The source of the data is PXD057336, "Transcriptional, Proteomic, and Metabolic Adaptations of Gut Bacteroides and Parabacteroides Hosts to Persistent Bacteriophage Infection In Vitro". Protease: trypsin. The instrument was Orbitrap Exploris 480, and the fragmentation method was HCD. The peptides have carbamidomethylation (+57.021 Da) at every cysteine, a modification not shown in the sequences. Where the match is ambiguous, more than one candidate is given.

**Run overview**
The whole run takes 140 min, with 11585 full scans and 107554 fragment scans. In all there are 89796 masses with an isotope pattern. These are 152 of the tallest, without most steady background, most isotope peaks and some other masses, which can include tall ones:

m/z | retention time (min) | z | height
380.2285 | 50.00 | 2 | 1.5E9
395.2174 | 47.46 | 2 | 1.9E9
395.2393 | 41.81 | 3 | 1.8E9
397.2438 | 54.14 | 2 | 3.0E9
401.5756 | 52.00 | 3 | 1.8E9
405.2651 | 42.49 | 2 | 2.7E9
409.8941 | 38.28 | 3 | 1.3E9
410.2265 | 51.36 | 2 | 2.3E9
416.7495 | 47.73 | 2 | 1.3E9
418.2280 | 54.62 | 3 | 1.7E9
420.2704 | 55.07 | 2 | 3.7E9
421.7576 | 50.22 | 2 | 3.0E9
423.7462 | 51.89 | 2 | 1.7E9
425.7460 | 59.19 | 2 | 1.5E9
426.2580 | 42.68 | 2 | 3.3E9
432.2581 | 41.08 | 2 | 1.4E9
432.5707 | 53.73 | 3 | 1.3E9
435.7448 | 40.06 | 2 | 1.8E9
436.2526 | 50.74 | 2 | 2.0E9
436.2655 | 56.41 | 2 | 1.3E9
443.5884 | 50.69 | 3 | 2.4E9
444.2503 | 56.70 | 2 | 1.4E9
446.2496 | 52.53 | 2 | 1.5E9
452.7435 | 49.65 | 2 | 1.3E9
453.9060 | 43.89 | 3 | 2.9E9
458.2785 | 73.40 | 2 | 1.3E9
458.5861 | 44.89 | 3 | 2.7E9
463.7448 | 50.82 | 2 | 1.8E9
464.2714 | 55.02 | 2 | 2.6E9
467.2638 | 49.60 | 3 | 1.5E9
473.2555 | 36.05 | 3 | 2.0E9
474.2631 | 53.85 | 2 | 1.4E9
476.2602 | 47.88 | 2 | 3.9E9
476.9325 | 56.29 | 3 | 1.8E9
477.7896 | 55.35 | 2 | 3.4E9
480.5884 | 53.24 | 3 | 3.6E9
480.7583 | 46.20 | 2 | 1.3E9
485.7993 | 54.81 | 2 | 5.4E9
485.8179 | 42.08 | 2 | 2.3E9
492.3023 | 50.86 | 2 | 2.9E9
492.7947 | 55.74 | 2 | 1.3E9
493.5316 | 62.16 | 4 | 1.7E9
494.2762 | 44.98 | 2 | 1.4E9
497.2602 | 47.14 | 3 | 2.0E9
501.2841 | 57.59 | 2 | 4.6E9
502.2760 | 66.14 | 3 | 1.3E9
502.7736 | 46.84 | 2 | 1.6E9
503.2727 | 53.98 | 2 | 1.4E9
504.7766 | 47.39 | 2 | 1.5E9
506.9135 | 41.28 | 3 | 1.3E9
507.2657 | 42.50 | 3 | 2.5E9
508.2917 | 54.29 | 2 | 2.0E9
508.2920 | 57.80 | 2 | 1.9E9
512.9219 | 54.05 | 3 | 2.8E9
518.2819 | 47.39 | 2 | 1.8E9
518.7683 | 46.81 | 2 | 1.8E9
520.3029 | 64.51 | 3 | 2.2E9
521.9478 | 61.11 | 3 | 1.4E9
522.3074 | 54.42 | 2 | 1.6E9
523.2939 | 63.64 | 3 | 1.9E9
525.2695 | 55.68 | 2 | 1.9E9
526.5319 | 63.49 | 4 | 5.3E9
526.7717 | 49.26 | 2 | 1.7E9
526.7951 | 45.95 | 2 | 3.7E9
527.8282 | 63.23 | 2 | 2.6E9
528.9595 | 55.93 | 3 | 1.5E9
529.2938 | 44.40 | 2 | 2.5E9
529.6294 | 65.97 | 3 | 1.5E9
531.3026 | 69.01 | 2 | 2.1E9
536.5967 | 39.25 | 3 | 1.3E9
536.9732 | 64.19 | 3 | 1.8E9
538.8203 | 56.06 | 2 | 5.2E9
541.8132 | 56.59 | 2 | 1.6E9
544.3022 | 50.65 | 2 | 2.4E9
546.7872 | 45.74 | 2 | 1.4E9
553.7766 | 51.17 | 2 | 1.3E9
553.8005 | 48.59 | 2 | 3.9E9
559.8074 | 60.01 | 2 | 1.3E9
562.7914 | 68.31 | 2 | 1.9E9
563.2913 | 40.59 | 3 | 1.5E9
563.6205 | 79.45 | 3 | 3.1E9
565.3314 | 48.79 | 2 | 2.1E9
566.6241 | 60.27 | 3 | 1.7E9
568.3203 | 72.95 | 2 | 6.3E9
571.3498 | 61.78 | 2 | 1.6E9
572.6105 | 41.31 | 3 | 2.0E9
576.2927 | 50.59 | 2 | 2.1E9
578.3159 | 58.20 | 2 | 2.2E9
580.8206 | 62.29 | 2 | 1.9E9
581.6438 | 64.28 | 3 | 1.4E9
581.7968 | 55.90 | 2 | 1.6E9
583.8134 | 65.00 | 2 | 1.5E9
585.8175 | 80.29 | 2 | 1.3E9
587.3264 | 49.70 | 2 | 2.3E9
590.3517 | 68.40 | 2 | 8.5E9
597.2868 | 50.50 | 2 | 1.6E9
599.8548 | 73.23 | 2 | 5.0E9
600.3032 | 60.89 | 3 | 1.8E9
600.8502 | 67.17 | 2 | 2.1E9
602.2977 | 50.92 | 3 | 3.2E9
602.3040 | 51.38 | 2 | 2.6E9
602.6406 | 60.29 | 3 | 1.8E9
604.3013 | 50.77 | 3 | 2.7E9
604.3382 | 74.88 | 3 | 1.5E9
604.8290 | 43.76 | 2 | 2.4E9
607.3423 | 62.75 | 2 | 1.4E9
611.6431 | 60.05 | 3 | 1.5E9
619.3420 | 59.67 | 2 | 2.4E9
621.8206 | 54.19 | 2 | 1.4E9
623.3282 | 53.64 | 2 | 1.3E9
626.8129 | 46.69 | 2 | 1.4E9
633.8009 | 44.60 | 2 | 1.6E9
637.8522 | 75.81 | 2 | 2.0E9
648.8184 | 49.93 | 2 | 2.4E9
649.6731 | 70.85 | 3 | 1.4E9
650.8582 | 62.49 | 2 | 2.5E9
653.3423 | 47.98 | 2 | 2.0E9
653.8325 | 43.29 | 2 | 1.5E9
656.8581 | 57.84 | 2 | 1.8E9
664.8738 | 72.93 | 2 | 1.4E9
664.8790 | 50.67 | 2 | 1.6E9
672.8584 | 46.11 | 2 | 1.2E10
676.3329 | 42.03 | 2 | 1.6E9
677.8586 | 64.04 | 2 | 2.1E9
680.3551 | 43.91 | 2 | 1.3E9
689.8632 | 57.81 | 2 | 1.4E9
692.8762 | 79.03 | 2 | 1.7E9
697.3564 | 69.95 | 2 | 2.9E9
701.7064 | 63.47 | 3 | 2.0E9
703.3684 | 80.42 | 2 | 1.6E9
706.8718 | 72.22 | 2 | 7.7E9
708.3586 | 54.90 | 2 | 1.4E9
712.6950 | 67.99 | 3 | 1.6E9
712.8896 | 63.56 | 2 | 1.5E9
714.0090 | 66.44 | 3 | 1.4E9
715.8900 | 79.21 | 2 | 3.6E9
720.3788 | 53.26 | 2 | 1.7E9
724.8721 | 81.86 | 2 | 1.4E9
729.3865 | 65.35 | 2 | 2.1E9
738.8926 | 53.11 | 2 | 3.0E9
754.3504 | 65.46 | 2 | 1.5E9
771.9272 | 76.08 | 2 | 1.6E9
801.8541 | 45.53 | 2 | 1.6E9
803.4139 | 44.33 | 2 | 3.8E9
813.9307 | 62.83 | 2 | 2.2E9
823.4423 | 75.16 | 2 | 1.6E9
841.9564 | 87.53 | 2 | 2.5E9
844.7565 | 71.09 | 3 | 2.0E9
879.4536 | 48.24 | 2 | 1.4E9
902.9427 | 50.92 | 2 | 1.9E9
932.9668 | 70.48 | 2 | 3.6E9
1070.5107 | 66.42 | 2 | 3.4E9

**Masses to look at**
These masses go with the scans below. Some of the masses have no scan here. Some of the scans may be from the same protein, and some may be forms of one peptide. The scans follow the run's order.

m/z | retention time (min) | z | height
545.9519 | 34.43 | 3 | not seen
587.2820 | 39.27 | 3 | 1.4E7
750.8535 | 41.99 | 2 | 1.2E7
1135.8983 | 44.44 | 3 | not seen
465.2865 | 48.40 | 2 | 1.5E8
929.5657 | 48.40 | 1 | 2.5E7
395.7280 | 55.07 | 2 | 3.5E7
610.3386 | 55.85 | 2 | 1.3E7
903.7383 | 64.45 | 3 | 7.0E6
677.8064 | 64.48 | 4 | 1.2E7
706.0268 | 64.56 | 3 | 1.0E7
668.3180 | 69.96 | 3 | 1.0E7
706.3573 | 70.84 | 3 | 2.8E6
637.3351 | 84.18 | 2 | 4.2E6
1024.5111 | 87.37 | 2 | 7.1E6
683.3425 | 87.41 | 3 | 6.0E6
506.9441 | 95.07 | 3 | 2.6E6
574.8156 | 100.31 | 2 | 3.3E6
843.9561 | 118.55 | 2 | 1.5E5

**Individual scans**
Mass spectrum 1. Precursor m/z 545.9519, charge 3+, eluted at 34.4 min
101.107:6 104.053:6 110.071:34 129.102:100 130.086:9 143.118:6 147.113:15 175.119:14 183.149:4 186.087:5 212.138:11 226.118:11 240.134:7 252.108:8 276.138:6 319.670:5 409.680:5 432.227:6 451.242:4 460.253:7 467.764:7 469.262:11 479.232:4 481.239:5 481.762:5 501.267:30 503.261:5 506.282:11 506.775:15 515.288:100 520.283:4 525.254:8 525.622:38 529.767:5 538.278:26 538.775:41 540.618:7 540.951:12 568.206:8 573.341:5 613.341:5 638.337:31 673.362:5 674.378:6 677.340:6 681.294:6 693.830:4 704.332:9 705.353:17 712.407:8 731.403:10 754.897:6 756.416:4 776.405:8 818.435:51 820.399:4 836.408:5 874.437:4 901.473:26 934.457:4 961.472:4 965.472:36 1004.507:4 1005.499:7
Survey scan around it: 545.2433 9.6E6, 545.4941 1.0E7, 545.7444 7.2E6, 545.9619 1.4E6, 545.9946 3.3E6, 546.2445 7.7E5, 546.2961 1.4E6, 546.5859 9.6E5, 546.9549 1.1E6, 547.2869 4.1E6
Peak assignments: none made
Best hit: no confident match
Some peaks fit a peptide that may have been co-isolated: GGHSGGDIHM(ox)GLGNANK (3+), giving y1 147.113, b3 252.108, y5 503.261, y7 673.362, b8 681.294, y8 820.399

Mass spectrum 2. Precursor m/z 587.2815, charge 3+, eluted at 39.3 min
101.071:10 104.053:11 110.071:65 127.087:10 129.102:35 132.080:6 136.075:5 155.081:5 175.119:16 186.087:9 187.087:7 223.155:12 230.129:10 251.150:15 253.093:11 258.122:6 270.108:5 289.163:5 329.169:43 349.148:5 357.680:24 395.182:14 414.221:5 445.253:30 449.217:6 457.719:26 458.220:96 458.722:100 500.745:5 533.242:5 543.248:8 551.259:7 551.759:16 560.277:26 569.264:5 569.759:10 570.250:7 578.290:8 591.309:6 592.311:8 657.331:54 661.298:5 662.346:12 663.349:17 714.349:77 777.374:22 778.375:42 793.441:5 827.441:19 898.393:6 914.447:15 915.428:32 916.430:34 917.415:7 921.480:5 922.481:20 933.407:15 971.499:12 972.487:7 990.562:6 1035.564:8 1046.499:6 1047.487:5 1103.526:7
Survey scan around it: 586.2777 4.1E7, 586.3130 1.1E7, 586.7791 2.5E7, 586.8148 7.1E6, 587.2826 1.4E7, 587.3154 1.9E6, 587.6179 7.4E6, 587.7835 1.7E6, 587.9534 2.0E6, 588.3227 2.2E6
Peak assignments:
714.349  y7
657.331  y6
329.169  y6²⁺
445.253  y4
560.277  y5
357.680  y7²⁺
827.441  y8
175.119  y1
933.407  b9
395.182  b7²⁺
971.499  y10
104.053  immonium M
101.071  immonium Q
543.248  y5-NH3
1103.526  b11
258.122  b5-H2O²⁺
1046.499  b10
449.217  y9-NH3²⁺
270.108  internal GPD
414.221  y8²⁺
661.298  b6
533.242  b5
289.163  y2
Best hit: MKGTDQQGSLGPDGVNR
P(correct): 99%
From: Shikimate dehydrogenase (DW712_13010, A0A414L903, Bacteroides intestinalis)

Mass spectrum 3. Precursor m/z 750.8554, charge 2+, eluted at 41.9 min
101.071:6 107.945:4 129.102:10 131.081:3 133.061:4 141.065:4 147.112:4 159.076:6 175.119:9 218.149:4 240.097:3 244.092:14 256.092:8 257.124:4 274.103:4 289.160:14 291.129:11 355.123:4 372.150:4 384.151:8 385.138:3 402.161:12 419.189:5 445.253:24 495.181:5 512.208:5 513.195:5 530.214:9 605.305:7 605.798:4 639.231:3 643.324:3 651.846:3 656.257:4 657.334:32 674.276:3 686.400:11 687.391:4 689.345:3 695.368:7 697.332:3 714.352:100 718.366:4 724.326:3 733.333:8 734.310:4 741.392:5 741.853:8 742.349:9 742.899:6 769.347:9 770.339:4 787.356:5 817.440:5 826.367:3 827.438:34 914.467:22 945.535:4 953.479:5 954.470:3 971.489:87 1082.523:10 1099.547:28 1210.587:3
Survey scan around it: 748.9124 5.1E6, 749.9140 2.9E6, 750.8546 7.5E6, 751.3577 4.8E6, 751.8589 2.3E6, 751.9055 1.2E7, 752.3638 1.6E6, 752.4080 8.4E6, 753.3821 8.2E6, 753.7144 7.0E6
Against scan 2, the neutral mass is about 259.13 Da lighter. Shared peaks include that scan's y1, y2, y4, y6, y7, y8 and y10. Moved by the same mass: scan 2's b6 to 402.161 (b4 here), b9 to 674.276 (b7 here), b10 to 787.356 (b8 here).
Peak assignments:
714.352  y7
971.489  y10
827.438  y8
657.334  y6
1099.547  y11
445.253  y4
914.467  y9
244.092  internal DQ
289.160  y2
402.161  b4
1082.523  y11-NH3
175.119  y1
530.214  b5
742.349  precursor-H2O²⁺ 13C
769.347  b8-H2O
384.151  b4-H2O
256.092  b3-H2O
741.853  precursor-H2O²⁺
605.305  y12-H2O²⁺
159.076  b2
101.071  immonium Q
512.208  b5-H2O
513.195  b5-NH3
787.356  b8
953.479  y10-H2O
274.103  b3
605.798  y12-NH3²⁺
257.124  internal QQ
656.257  b7-H2O
141.065  b2-H2O
372.150  internal DQQ
385.138  b4-NH3
131.081  a2
954.470  y10-NH3
697.332  y7-NH3
674.276  b7
1210.587  y12-NH3
826.367  b9-H2O
Best hit: GTDQQGSLGPDGVNR
P(correct): 99%
From: Shikimate dehydrogenase (DW712_13010, A0A414L903, Bacteroides intestinalis)

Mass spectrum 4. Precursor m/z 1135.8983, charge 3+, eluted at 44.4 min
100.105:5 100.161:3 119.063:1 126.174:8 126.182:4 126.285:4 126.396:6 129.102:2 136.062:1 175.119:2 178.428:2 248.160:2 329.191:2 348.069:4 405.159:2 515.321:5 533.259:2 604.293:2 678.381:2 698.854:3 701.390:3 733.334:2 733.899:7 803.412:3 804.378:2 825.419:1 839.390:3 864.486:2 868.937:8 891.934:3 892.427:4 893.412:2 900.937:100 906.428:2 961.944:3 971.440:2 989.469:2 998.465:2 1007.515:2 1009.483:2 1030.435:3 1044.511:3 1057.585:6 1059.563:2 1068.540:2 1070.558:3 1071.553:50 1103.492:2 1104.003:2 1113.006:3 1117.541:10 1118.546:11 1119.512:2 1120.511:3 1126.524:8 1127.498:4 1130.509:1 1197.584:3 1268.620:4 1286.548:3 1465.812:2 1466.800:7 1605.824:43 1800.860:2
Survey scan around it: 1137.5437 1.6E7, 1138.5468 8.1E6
Peak assignments: none made
Best hit: no confident match

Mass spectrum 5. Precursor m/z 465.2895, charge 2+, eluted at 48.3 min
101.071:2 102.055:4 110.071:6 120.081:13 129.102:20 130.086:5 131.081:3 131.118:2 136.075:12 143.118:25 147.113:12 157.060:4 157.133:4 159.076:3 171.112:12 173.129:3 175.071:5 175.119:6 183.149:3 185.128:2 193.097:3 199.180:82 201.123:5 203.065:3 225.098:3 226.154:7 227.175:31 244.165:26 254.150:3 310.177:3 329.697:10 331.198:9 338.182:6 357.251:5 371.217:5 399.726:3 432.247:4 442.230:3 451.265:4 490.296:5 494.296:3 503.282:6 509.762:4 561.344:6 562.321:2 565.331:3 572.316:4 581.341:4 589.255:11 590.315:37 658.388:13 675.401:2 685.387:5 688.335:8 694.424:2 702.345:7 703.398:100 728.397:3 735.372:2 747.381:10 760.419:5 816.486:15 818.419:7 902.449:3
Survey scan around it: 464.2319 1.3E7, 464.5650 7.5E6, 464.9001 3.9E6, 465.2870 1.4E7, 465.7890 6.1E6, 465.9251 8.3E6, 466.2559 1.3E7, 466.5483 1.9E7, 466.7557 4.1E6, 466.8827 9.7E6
Peak assignments:
703.398  y7
199.180  a2
590.315  y6
227.175  b2
244.165  y2
129.102  y1-H2O
816.486  y8
147.113  y1
331.198  y3
226.154  y2-H2O
503.282  y5
201.123  internal IS
130.086  y1-NH3
685.387  y7-H2O
432.247  y4
131.081  internal SA-CO
173.129  internal IS-CO
159.076  internal SA
Best hit: IIISATSPK
P(correct): 90%
From: Calx-beta domain-containing protein (DWZ95_06060, A0A415NCM1, Bacteroides intestinalis)
Looks chimeric with: ERSSEILSHIPK (3+), giving y3 357.251, y5 581.341, b5 589.255, y6 694.424, b6 702.345

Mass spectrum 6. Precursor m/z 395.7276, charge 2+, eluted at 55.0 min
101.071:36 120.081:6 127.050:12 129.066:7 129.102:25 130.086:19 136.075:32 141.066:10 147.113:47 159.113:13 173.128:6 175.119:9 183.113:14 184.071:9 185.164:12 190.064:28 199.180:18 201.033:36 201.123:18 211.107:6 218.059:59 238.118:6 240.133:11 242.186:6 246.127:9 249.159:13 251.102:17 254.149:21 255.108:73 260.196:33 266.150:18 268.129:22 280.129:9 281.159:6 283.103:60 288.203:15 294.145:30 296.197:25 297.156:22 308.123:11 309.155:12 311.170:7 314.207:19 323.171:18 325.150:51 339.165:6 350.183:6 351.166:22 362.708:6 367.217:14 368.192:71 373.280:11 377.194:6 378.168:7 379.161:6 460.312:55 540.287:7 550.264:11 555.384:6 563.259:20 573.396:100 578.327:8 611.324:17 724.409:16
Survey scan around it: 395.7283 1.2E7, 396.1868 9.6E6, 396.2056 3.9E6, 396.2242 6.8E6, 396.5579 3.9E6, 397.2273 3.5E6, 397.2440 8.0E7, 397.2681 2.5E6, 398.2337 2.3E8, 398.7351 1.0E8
Peak assignments:
573.396  y5
218.059  b2
460.312  y4
147.113  y1
260.196  y2
190.064  a2
129.102  y1-H2O
296.197  internal LSL-H2O
314.207  internal LSL
130.086  y1-NH3
367.217  y6²⁺
373.280  y3
555.384  y5-H2O
242.186  y2-H2O
Best hit: GCLSLLK
P(correct): 99%
From: Shikimate dehydrogenase (DW712_13010, A0A414L903, Bacteroides intestinalis)

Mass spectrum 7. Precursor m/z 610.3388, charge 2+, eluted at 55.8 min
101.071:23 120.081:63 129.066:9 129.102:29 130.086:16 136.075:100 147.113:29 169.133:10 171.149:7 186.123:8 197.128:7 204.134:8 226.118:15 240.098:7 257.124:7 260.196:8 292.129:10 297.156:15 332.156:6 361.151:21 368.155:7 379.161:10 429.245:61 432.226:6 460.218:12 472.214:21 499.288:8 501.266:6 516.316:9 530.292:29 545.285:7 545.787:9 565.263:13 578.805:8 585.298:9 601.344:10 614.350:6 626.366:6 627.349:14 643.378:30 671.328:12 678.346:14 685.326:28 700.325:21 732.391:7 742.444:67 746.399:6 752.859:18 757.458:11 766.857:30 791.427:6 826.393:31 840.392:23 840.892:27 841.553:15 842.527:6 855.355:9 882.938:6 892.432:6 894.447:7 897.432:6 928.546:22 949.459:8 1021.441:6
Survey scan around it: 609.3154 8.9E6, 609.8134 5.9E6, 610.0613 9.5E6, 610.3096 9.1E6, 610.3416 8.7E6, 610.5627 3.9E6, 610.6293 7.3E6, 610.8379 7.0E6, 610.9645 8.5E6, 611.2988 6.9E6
Peak assignments:
136.075  immonium Y
742.444  y7
429.245  y4
643.378  y6
147.113  y1
530.292  y5
129.102  y1-H2O
101.071  a2
928.546  y9
361.151  b4-H2O
130.086  y1-NH3
226.118  internal PQ
460.218  b5-H2O
292.129  b3
379.161  b4
129.066  b2
186.123  y2-H2O
204.134  y2
791.427  b8
Best hit: GAYSVVITPQGK
P(correct): 99%
From: Bifunctional NAD(P)H-hydrate repair enzyme (nnrD, A0AAQ0RSG4, Bacteroides intestinalis)
Looks chimeric with: AREDIDQQQREYFLQQQIK (4+), giving y2 260.196, b4 472.214, y4 516.316, b5 585.298, b6 700.325, y6 757.458

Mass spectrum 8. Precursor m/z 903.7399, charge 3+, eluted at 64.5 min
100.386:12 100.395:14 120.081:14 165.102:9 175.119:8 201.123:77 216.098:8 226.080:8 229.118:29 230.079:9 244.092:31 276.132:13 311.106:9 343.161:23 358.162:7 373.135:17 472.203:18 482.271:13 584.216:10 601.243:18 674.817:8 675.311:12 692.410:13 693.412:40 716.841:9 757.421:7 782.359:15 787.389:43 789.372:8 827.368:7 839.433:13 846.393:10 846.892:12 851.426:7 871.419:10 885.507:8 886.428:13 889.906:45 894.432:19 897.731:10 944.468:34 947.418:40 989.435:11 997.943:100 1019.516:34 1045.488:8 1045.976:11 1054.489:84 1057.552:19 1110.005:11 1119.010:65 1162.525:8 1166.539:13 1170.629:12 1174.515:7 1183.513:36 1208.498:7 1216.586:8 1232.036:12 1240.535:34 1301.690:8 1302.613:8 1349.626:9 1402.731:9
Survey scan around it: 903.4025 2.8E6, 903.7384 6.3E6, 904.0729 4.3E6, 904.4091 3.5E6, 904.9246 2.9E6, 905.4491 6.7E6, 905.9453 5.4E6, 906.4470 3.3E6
Peak assignments:
997.943  y17²⁺
1054.489  y18²⁺
201.123  a2
1119.010  y19²⁺
889.906  y15²⁺
787.389  y7
947.418  y16²⁺
1183.513  y20²⁺
1240.535  y21²⁺
244.092  internal NE
229.118  b2
343.161  b3
472.203  b4
601.243  b5
373.135  internal NEE
782.359  y13²⁺
120.081  immonium F
1232.036  y21-NH3²⁺
846.892  y14²⁺ 13C
1045.976  y18-NH3²⁺
989.435  y17-NH3²⁺
1110.005  y19-H2O²⁺
584.216  b5-NH3
897.731  precursor-NH3³⁺
846.393  y14²⁺
716.841  y12²⁺
1045.488  y18-H2O²⁺
216.098  internal SQ
226.080  internal NE-H2O
1162.525  y10
175.119  y1
827.368  y21³⁺
1174.515  y20-H2O²⁺
Best hit: DLNEELTDSQMNRPYDSPHSFGR isolated at M+1
P(correct): 99%
From: Shikimate dehydrogenase (DW712_13010, A0A414L903, Bacteroides intestinalis)

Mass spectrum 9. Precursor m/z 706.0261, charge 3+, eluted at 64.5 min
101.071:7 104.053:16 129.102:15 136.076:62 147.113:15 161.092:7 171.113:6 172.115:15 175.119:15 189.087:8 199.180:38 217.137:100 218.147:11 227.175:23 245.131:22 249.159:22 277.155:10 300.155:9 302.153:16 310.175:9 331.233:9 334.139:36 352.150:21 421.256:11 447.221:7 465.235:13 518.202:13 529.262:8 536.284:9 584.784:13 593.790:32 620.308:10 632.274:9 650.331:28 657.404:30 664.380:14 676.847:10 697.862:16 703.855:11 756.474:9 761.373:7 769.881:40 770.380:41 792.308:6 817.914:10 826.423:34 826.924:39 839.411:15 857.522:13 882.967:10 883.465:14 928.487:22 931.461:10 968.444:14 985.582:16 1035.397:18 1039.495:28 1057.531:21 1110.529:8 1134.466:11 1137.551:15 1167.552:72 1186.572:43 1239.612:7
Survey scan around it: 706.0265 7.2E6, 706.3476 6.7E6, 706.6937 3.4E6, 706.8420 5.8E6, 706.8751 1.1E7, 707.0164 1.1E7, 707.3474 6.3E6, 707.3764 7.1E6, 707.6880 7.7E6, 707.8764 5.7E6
Peak assignments:
136.076  immonium Y
770.380  y15²⁺ 13C
769.881  y15²⁺
826.924  y16²⁺ 13C
334.139  b3-H2O
826.423  y16²⁺
352.150  b3
147.113  y1
129.102  y1-H2O
883.465  y17²⁺ 13C
465.235  b4
218.147  y2
620.308  y12²⁺
676.847  y13²⁺
882.967  y17²⁺
817.914  y16-NH3²⁺
300.155  internal IGE
331.233  y3
189.087  b2
447.221  b4-H2O
761.373  y15-NH3²⁺
161.092  a2
101.071  immonium Q
1239.612  y12
Best hit: STYIIGEIGQNHNGSVDIAK
P(correct): 90%
From: Shikimate dehydrogenase (DW712_13010, A0A414L903, Bacteroides intestinalis)
Looks chimeric with: LLEETYKDFVR (2+), giving y1 175.119, b2 227.175, y3 421.256, y4 536.284, y5 664.380, y7 928.487, y8 1057.531, y9 1186.572

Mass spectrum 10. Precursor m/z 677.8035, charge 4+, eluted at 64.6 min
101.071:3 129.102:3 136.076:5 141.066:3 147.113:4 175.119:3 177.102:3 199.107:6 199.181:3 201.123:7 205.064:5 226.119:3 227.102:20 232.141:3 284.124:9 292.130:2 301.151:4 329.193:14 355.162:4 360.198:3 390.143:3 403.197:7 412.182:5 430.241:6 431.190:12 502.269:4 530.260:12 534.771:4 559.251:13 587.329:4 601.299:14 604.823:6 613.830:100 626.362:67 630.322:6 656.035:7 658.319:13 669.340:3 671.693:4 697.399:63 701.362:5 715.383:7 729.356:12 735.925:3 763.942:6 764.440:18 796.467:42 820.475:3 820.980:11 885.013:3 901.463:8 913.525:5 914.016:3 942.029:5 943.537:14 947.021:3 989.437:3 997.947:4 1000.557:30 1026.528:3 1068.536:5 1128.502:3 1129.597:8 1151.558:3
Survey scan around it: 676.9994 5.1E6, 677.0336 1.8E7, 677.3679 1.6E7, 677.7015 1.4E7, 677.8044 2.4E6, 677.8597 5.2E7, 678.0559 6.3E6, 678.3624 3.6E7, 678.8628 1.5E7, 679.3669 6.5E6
Peak assignments:
201.123  a2
136.076  immonium Y
997.947  y17²⁺
101.071  immonium Q
989.437  y17-NH3²⁺
232.141  y2
175.119  y1
Best hit: DLNEELTDSQMNRPYDSPHSFGR
P(correct): 60%
From: Shikimate dehydrogenase (DW712_13010, A0A414L903, Bacteroides intestinalis), if the peptide is right
Looks chimeric with: GAPEGFVAPVTPGR (2+), giving b3 226.119, y3 329.193, b4 355.162, b5 412.182, y4 430.241, b6 559.251, y6 626.362, b7 658.319, y7 697.399, b8 729.356, y8 796.467, y9 943.537, y10 1000.557, b11 1026.528, y11 1129.597

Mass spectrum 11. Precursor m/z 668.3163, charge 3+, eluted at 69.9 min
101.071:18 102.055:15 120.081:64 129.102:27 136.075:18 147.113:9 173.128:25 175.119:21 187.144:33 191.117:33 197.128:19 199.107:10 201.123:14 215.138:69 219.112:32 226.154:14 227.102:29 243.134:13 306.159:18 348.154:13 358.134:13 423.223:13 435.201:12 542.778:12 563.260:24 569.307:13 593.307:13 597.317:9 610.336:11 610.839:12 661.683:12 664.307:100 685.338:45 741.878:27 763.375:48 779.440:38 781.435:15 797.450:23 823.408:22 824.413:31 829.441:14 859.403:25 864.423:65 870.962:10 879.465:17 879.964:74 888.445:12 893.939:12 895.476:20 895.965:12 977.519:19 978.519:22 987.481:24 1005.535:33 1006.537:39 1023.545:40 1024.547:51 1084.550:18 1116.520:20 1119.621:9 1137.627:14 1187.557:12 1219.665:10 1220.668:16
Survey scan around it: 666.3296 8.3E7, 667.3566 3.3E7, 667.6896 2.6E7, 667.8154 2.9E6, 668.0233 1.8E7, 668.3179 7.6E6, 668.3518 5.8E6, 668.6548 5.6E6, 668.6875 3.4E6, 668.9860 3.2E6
Peak assignments:
685.338  y12²⁺
741.878  y13²⁺
859.403  y7
823.408  y14²⁺
175.119  y1
136.075  immonium Y
1084.550  y9
101.071  immonium Q
358.134  b3
542.778  y9²⁺
Best hit: DNQYIGPMPKPTDAWNR
P(correct): 90%
From: Calx-beta domain-containing protein (DWZ95_06060, A0A415NCM1, Bacteroides intestinalis)
Looks chimeric with: ELTSRPLPEITVTQEMR (3+), giving b2 243.134, y2 306.159, y3 435.201, y4 563.260, y5 664.307, y6 763.375, b7 797.450, y7 864.423, b9 1023.545

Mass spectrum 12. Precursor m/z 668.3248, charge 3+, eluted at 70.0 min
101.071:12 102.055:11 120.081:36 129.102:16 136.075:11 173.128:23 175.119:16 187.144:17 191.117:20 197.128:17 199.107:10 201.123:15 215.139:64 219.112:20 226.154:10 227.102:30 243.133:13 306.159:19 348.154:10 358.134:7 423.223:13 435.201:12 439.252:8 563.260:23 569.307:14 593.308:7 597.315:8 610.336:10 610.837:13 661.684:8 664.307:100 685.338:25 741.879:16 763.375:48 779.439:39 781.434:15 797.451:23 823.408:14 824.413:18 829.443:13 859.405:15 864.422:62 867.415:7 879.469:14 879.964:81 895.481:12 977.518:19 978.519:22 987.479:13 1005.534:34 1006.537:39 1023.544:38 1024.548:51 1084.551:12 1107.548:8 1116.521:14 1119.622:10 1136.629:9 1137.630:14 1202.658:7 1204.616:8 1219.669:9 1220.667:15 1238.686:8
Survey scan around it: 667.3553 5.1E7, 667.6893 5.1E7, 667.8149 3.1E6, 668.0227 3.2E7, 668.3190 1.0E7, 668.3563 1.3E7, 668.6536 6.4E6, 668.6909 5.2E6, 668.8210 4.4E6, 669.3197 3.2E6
The same precursor as scan 11 and at about the same time. The peaks in common include scan 11's b3, y1, y7, y9, y12²⁺, y13²⁺ and y14²⁺.
Peak assignments:
685.338  y12²⁺
175.119  y1
741.879  y13²⁺
859.405  y7
823.408  y14²⁺
101.071  immonium Q
1084.551  y9
136.075  immonium Y
358.134  b3
Best hit: DNQYIGPMPKPTDAWNR
P(correct): 90%
From: Calx-beta domain-containing protein (DWZ95_06060, A0A415NCM1, Bacteroides intestinalis)
Looks chimeric with: ELTSRPLPEITVTQEMR (3+), giving b2 243.133, y2 306.159, y3 435.201, y4 563.260, y5 664.307, y6 763.375, b7 797.451, y7 864.422, b9 1023.544, b10 1136.629

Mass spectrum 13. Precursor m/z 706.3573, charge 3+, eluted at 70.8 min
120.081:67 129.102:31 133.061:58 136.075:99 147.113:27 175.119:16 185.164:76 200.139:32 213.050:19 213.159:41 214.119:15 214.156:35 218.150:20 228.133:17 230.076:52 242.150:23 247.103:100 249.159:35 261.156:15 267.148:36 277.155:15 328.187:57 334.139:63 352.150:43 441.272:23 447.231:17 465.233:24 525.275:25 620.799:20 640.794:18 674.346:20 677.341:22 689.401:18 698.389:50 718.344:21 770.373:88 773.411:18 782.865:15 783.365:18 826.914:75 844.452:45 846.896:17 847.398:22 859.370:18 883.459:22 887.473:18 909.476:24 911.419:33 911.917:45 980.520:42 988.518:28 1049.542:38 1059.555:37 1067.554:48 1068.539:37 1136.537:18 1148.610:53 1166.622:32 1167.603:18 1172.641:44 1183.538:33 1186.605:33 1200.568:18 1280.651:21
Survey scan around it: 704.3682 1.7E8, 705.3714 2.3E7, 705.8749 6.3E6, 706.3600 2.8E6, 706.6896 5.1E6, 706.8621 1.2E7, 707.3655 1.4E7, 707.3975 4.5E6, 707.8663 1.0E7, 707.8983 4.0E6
Relative to scan 9, this peptide measures about 0.99 Da heavier. Shared peaks include scan 9's b3, b4, y1 and y2. Shifted by that mass, divided by the ion's charge: that scan's y12²⁺ to 620.799, y13²⁺ to 677.341, y15²⁺ to 770.373, y16²⁺ to 826.914, y17²⁺ to 883.459.
Peak assignments:
136.075  immonium Y
770.373  y15²⁺
826.914  y16²⁺
334.139  b3-H2O
328.187  internal VDI
352.150  b3
200.139  y2-H2O
129.102  y1-H2O
147.113  y1
465.233  b4
677.341  y13²⁺
883.459  y17²⁺
620.799  y12²⁺
218.150  y2
Best hit: STYIIGEIGQNHN(deam)GSVDIAK
P(correct): 55%
Other contenders: STYIIGEIGQN(deam)HNGSVDIAK (confidence 15%)
From: Shikimate dehydrogenase (DW712_13010, A0A414L903, Bacteroides intestinalis), if the peptide is right

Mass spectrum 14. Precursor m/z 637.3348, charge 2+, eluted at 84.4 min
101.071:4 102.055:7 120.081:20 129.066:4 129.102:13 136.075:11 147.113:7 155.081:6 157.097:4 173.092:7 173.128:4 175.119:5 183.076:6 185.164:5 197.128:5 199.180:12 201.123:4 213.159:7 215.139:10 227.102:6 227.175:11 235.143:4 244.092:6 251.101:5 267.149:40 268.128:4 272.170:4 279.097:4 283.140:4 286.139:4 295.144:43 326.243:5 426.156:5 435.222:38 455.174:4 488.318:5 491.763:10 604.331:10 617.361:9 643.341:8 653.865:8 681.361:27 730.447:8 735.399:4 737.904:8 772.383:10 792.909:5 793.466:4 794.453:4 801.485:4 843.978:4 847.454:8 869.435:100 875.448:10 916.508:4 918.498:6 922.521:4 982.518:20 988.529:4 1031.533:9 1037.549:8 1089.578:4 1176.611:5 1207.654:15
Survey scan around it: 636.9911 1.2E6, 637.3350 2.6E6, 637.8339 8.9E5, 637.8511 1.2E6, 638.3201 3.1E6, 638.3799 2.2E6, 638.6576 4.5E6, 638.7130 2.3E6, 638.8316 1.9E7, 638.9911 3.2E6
Peak assignments:
215.139  a2
1031.533  y9
617.361  y5
730.447  y6
102.055  a1
175.119  y1
488.318  y4
801.485  y7
916.508  y8
455.174  b4-H2O
Best hit: ELDDALEVITR
P(correct): 90%
From: Shikimate dehydrogenase (DW712_13010, A0A414L903, Bacteroides intestinalis)

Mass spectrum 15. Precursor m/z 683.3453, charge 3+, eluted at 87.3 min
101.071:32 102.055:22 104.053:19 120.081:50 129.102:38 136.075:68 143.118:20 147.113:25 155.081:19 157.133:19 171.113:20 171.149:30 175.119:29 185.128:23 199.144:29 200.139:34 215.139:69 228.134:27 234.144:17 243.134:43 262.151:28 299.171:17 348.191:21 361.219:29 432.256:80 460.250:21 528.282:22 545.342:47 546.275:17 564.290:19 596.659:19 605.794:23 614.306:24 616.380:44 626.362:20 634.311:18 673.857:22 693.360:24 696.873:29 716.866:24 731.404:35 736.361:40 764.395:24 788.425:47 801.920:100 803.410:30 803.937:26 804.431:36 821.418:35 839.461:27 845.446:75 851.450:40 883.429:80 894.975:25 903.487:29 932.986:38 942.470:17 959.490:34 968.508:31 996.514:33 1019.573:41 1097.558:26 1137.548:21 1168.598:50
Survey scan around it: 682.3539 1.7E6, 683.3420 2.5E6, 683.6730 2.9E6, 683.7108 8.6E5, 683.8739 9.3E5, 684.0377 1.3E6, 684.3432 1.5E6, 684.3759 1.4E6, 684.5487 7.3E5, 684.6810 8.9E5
Peak assignments:
432.256  y4
845.446  y9
120.081  immonium F
788.425  y8
545.342  y5
616.380  y6
821.418  b8
731.404  y7
959.490  y10
803.410  b8-H2O
361.219  y3
175.119  y1
262.151  y2
764.395  b7
614.306  y13²⁺
693.360  b6
605.794  y13-NH3²⁺
528.282  b5-H2O
348.191  internal FTV
171.113  a2
942.470  y10-NH3
Best hit: TPFTVFAGPGNNGGDALAVSR
P(correct): 99%
From: Bifunctional NAD(P)H-hydrate repair enzyme (nnrD, A0AAQ0RSG4, Bacteroides intestinalis)
Looks chimeric with: VVATLFFEPSTR (2+), giving b2 199.144, y4 460.250, y6 736.361, y7 883.429, y8 996.514, y9 1097.558, y10 1168.598

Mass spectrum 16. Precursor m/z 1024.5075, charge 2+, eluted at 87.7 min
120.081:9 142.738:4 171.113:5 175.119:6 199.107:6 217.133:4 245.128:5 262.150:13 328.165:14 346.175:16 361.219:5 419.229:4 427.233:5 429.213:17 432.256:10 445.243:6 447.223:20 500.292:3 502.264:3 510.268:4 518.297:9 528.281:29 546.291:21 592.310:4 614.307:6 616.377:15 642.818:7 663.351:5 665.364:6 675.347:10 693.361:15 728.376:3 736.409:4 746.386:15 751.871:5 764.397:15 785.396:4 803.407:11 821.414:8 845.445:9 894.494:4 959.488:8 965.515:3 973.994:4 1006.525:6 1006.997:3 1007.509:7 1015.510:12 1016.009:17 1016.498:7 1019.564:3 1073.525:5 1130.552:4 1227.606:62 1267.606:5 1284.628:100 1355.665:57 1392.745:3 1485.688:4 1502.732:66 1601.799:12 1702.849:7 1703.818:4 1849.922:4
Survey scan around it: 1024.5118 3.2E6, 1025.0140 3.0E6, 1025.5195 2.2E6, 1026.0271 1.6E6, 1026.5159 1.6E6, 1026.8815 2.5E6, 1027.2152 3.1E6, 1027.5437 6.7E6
Same neutral mass as scan 15, in a different charge state and at about the same time. The peaks in common include that scan's y1, y2, y3, y4, y6, y9, y10 and y13²⁺.
Peak assignments:
1284.628  y14
1502.732  y16
1227.606  y13
1355.665  y15
528.281  b5-H2O
546.291  b5
447.223  b4
1016.009  precursor-H2O²⁺ 13C
429.213  b4-H2O
346.175  b3
746.386  b7-H2O
764.397  b7
616.377  y6
693.361  b6
328.165  b3-H2O
262.150  y2
1015.510  precursor-H2O²⁺
1601.799  y17
803.407  b8-H2O
675.347  b6-H2O
432.256  y4
120.081  immonium F
518.297  a5
845.445  y9
959.488  y10
821.414  b8
1702.849  y18
642.818  y14²⁺
614.307  y13²⁺
199.107  b2
445.243  internal PFTV
665.364  a6
175.119  y1
171.113  a2
1267.606  y14-NH3
751.871  y16²⁺
361.219  y3
663.351  internal PFTVFA
1073.525  y11
245.128  internal PF
419.229  a4
592.310  internal PFTVF
1130.552  y12
217.133  internal PF-CO
973.994  y20²⁺
1849.922  y19
Best hit: TPFTVFAGPGNNGGDALAVSR
P(correct): 99%
From: Bifunctional NAD(P)H-hydrate repair enzyme (nnrD, A0AAQ0RSG4, Bacteroides intestinalis)

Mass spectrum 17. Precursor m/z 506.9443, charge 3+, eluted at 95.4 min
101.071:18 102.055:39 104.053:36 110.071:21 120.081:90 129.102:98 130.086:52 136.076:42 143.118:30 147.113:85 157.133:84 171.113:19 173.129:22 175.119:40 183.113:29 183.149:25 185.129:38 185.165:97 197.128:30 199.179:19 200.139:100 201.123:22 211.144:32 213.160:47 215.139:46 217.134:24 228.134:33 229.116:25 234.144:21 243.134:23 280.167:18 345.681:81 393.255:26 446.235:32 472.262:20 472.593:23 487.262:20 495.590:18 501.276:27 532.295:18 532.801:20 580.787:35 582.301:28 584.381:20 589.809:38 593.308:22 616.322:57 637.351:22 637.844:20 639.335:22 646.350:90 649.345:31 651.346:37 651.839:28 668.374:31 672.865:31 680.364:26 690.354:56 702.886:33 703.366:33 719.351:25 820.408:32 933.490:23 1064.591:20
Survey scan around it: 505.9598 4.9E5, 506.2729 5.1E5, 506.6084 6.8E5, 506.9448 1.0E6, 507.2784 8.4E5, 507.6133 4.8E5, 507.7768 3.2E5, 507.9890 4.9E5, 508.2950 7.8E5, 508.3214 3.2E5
Peak assignments: none made
Best hit: unidentified

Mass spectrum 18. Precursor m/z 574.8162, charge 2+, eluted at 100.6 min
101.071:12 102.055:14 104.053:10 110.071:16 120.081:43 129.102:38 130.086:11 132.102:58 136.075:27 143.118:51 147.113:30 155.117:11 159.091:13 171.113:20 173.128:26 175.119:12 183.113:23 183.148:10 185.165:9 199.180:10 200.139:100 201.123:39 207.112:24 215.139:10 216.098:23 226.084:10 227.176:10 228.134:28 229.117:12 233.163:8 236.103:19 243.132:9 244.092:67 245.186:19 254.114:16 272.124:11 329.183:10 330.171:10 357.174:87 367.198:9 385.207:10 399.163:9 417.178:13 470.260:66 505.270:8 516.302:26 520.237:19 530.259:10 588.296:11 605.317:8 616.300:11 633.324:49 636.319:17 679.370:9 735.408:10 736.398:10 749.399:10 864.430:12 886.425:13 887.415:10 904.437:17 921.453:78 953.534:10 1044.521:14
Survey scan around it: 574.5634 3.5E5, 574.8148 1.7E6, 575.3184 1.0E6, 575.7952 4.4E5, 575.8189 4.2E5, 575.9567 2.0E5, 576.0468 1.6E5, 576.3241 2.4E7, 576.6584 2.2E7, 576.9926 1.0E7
Peak assignments:
357.174  b3
244.092  b2
470.260  b4
132.102  y1
633.324  b5
136.075  immonium Y
516.302  y5
216.098  a2
245.186  y2
904.437  b8
254.114  internal PSS-H2O
102.055  immonium E
886.425  b8-H2O
616.300  b5-NH3
272.124  internal PSS
227.176  y2-H2O
385.207  internal PSSI
329.183  a3
226.084  b2-H2O
887.415  b8-NH3
679.370  y6
Best hit: NEIIYPSSII
P(correct): 99%
From: Shikimate dehydrogenase (DW712_13010, A0A414L903, Bacteroides intestinalis)

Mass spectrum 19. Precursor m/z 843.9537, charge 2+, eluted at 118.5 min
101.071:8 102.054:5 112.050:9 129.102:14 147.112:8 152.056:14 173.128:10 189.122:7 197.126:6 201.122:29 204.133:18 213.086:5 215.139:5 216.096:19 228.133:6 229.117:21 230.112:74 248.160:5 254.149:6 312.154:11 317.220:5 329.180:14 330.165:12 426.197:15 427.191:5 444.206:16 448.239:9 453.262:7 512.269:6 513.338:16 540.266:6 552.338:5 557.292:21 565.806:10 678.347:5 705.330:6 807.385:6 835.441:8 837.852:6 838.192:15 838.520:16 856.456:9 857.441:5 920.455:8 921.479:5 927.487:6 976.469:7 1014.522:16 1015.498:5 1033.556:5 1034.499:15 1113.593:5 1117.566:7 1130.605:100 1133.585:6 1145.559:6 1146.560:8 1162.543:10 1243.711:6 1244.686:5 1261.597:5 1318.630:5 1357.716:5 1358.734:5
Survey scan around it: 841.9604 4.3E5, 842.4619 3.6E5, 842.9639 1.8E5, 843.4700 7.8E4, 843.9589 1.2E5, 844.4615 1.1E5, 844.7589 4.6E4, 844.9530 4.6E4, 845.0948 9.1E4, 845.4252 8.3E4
Peak assignments:
1130.605  y10
201.122  a2
229.117  b2
557.292  b5
216.096  internal TN
444.206  b4
426.197  b4-H2O
129.102  y1-H2O
329.180  internal LTN
330.165  b3
312.154  b3-H2O
565.806  y10²⁺
448.239  y4
835.441  precursor-NH3²⁺
147.112  y1
197.126  internal LT-H2O
807.385  y7
540.266  b5-NH3
228.133  internal NL
1033.556  y9
102.054  immonium E
678.347  y6
248.160  y2
1113.593  y10-NH3
215.139  internal LT
1357.716  y12
552.338  internal PLLEV
Best hit: DLTNLPLLEVMAETK
P(correct): 99%
From: Shikimate dehydrogenase (DW712_13010, A0A414L903, Bacteroides intestinalis)
Looks chimeric with: VGDNYDKIEQVASVSANNDPVIGK (3+), giving y2 204.133, y5 513.338, y9 927.487, y10 1014.522, b11 1261.597

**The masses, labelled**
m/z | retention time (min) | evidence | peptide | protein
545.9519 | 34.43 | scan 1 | no label | -
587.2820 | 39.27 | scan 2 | MKGTDQQGSLGPDGVNR | Shikimate dehydrogenase (A0A414L903)
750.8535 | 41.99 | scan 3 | GTDQQGSLGPDGVNR | Shikimate dehydrogenase (A0A414L903)
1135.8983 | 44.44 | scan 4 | no label | -
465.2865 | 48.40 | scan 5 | IIISATSPK | Calx-beta domain-containing protein (A0A415NCM1)
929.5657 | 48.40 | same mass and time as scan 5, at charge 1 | IIISATSPK | Calx-beta domain-containing protein (A0A415NCM1)
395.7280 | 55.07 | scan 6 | GCLSLLK | Shikimate dehydrogenase (A0A414L903)
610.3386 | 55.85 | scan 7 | GAYSVVITPQGK | nnrD
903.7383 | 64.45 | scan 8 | DLNEELTDSQMNRPYDSPHSFGR isolated at M+1 | Shikimate dehydrogenase (A0A414L903)
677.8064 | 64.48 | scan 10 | DLNEELTDSQMNRPYDSPHSFGR (uncertain) | Shikimate dehydrogenase (A0A414L903), if the peptide is right
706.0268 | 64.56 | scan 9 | STYIIGEIGQNHNGSVDIAK | Shikimate dehydrogenase (A0A414L903)
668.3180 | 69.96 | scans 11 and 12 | DNQYIGPMPKPTDAWNR | Calx-beta domain-containing protein (A0A415NCM1)
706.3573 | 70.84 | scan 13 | STYIIGEIGQNHN(deam)GSVDIAK (uncertain) | Shikimate dehydrogenase (A0A414L903), if the peptide is right
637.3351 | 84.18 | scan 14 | ELDDALEVITR | Shikimate dehydrogenase (A0A414L903)
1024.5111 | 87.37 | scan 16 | TPFTVFAGPGNNGGDALAVSR | nnrD
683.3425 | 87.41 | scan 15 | TPFTVFAGPGNNGGDALAVSR | nnrD
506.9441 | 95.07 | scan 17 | no label | -
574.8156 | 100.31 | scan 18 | NEIIYPSSII | Shikimate dehydrogenase (A0A414L903)
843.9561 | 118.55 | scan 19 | DLTNLPLLEVMAETK | Shikimate dehydrogenase (A0A414L903)

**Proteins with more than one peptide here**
- Scans 2, 3, 6, 8, 9, 14, 18 and 19: 8 peptides of Shikimate dehydrogenase (DW712_13010, A0A414L903, Bacteroides intestinalis). These scans cover residues 3-22, 53-75, 113-119, 132-146, 160-170, 241-257 and 337-346 of its 346 residues. Scans 10 and 13 may belong here too.
- Scans 5, 11 and 12: 2 peptides of Calx-beta domain-containing protein (DWZ95_06060, A0A415NCM1, Bacteroides intestinalis). These scans cover residues 124-132 and 216-232 of its 294 residues.
- Scans 7, 15 and 16: 2 peptides of Bifunctional NAD(P)H-hydrate repair enzyme (nnrD, A0AAQ0RSG4, Bacteroides intestinalis). These scans cover residues 47-67 and 413-424 of its 503 residues.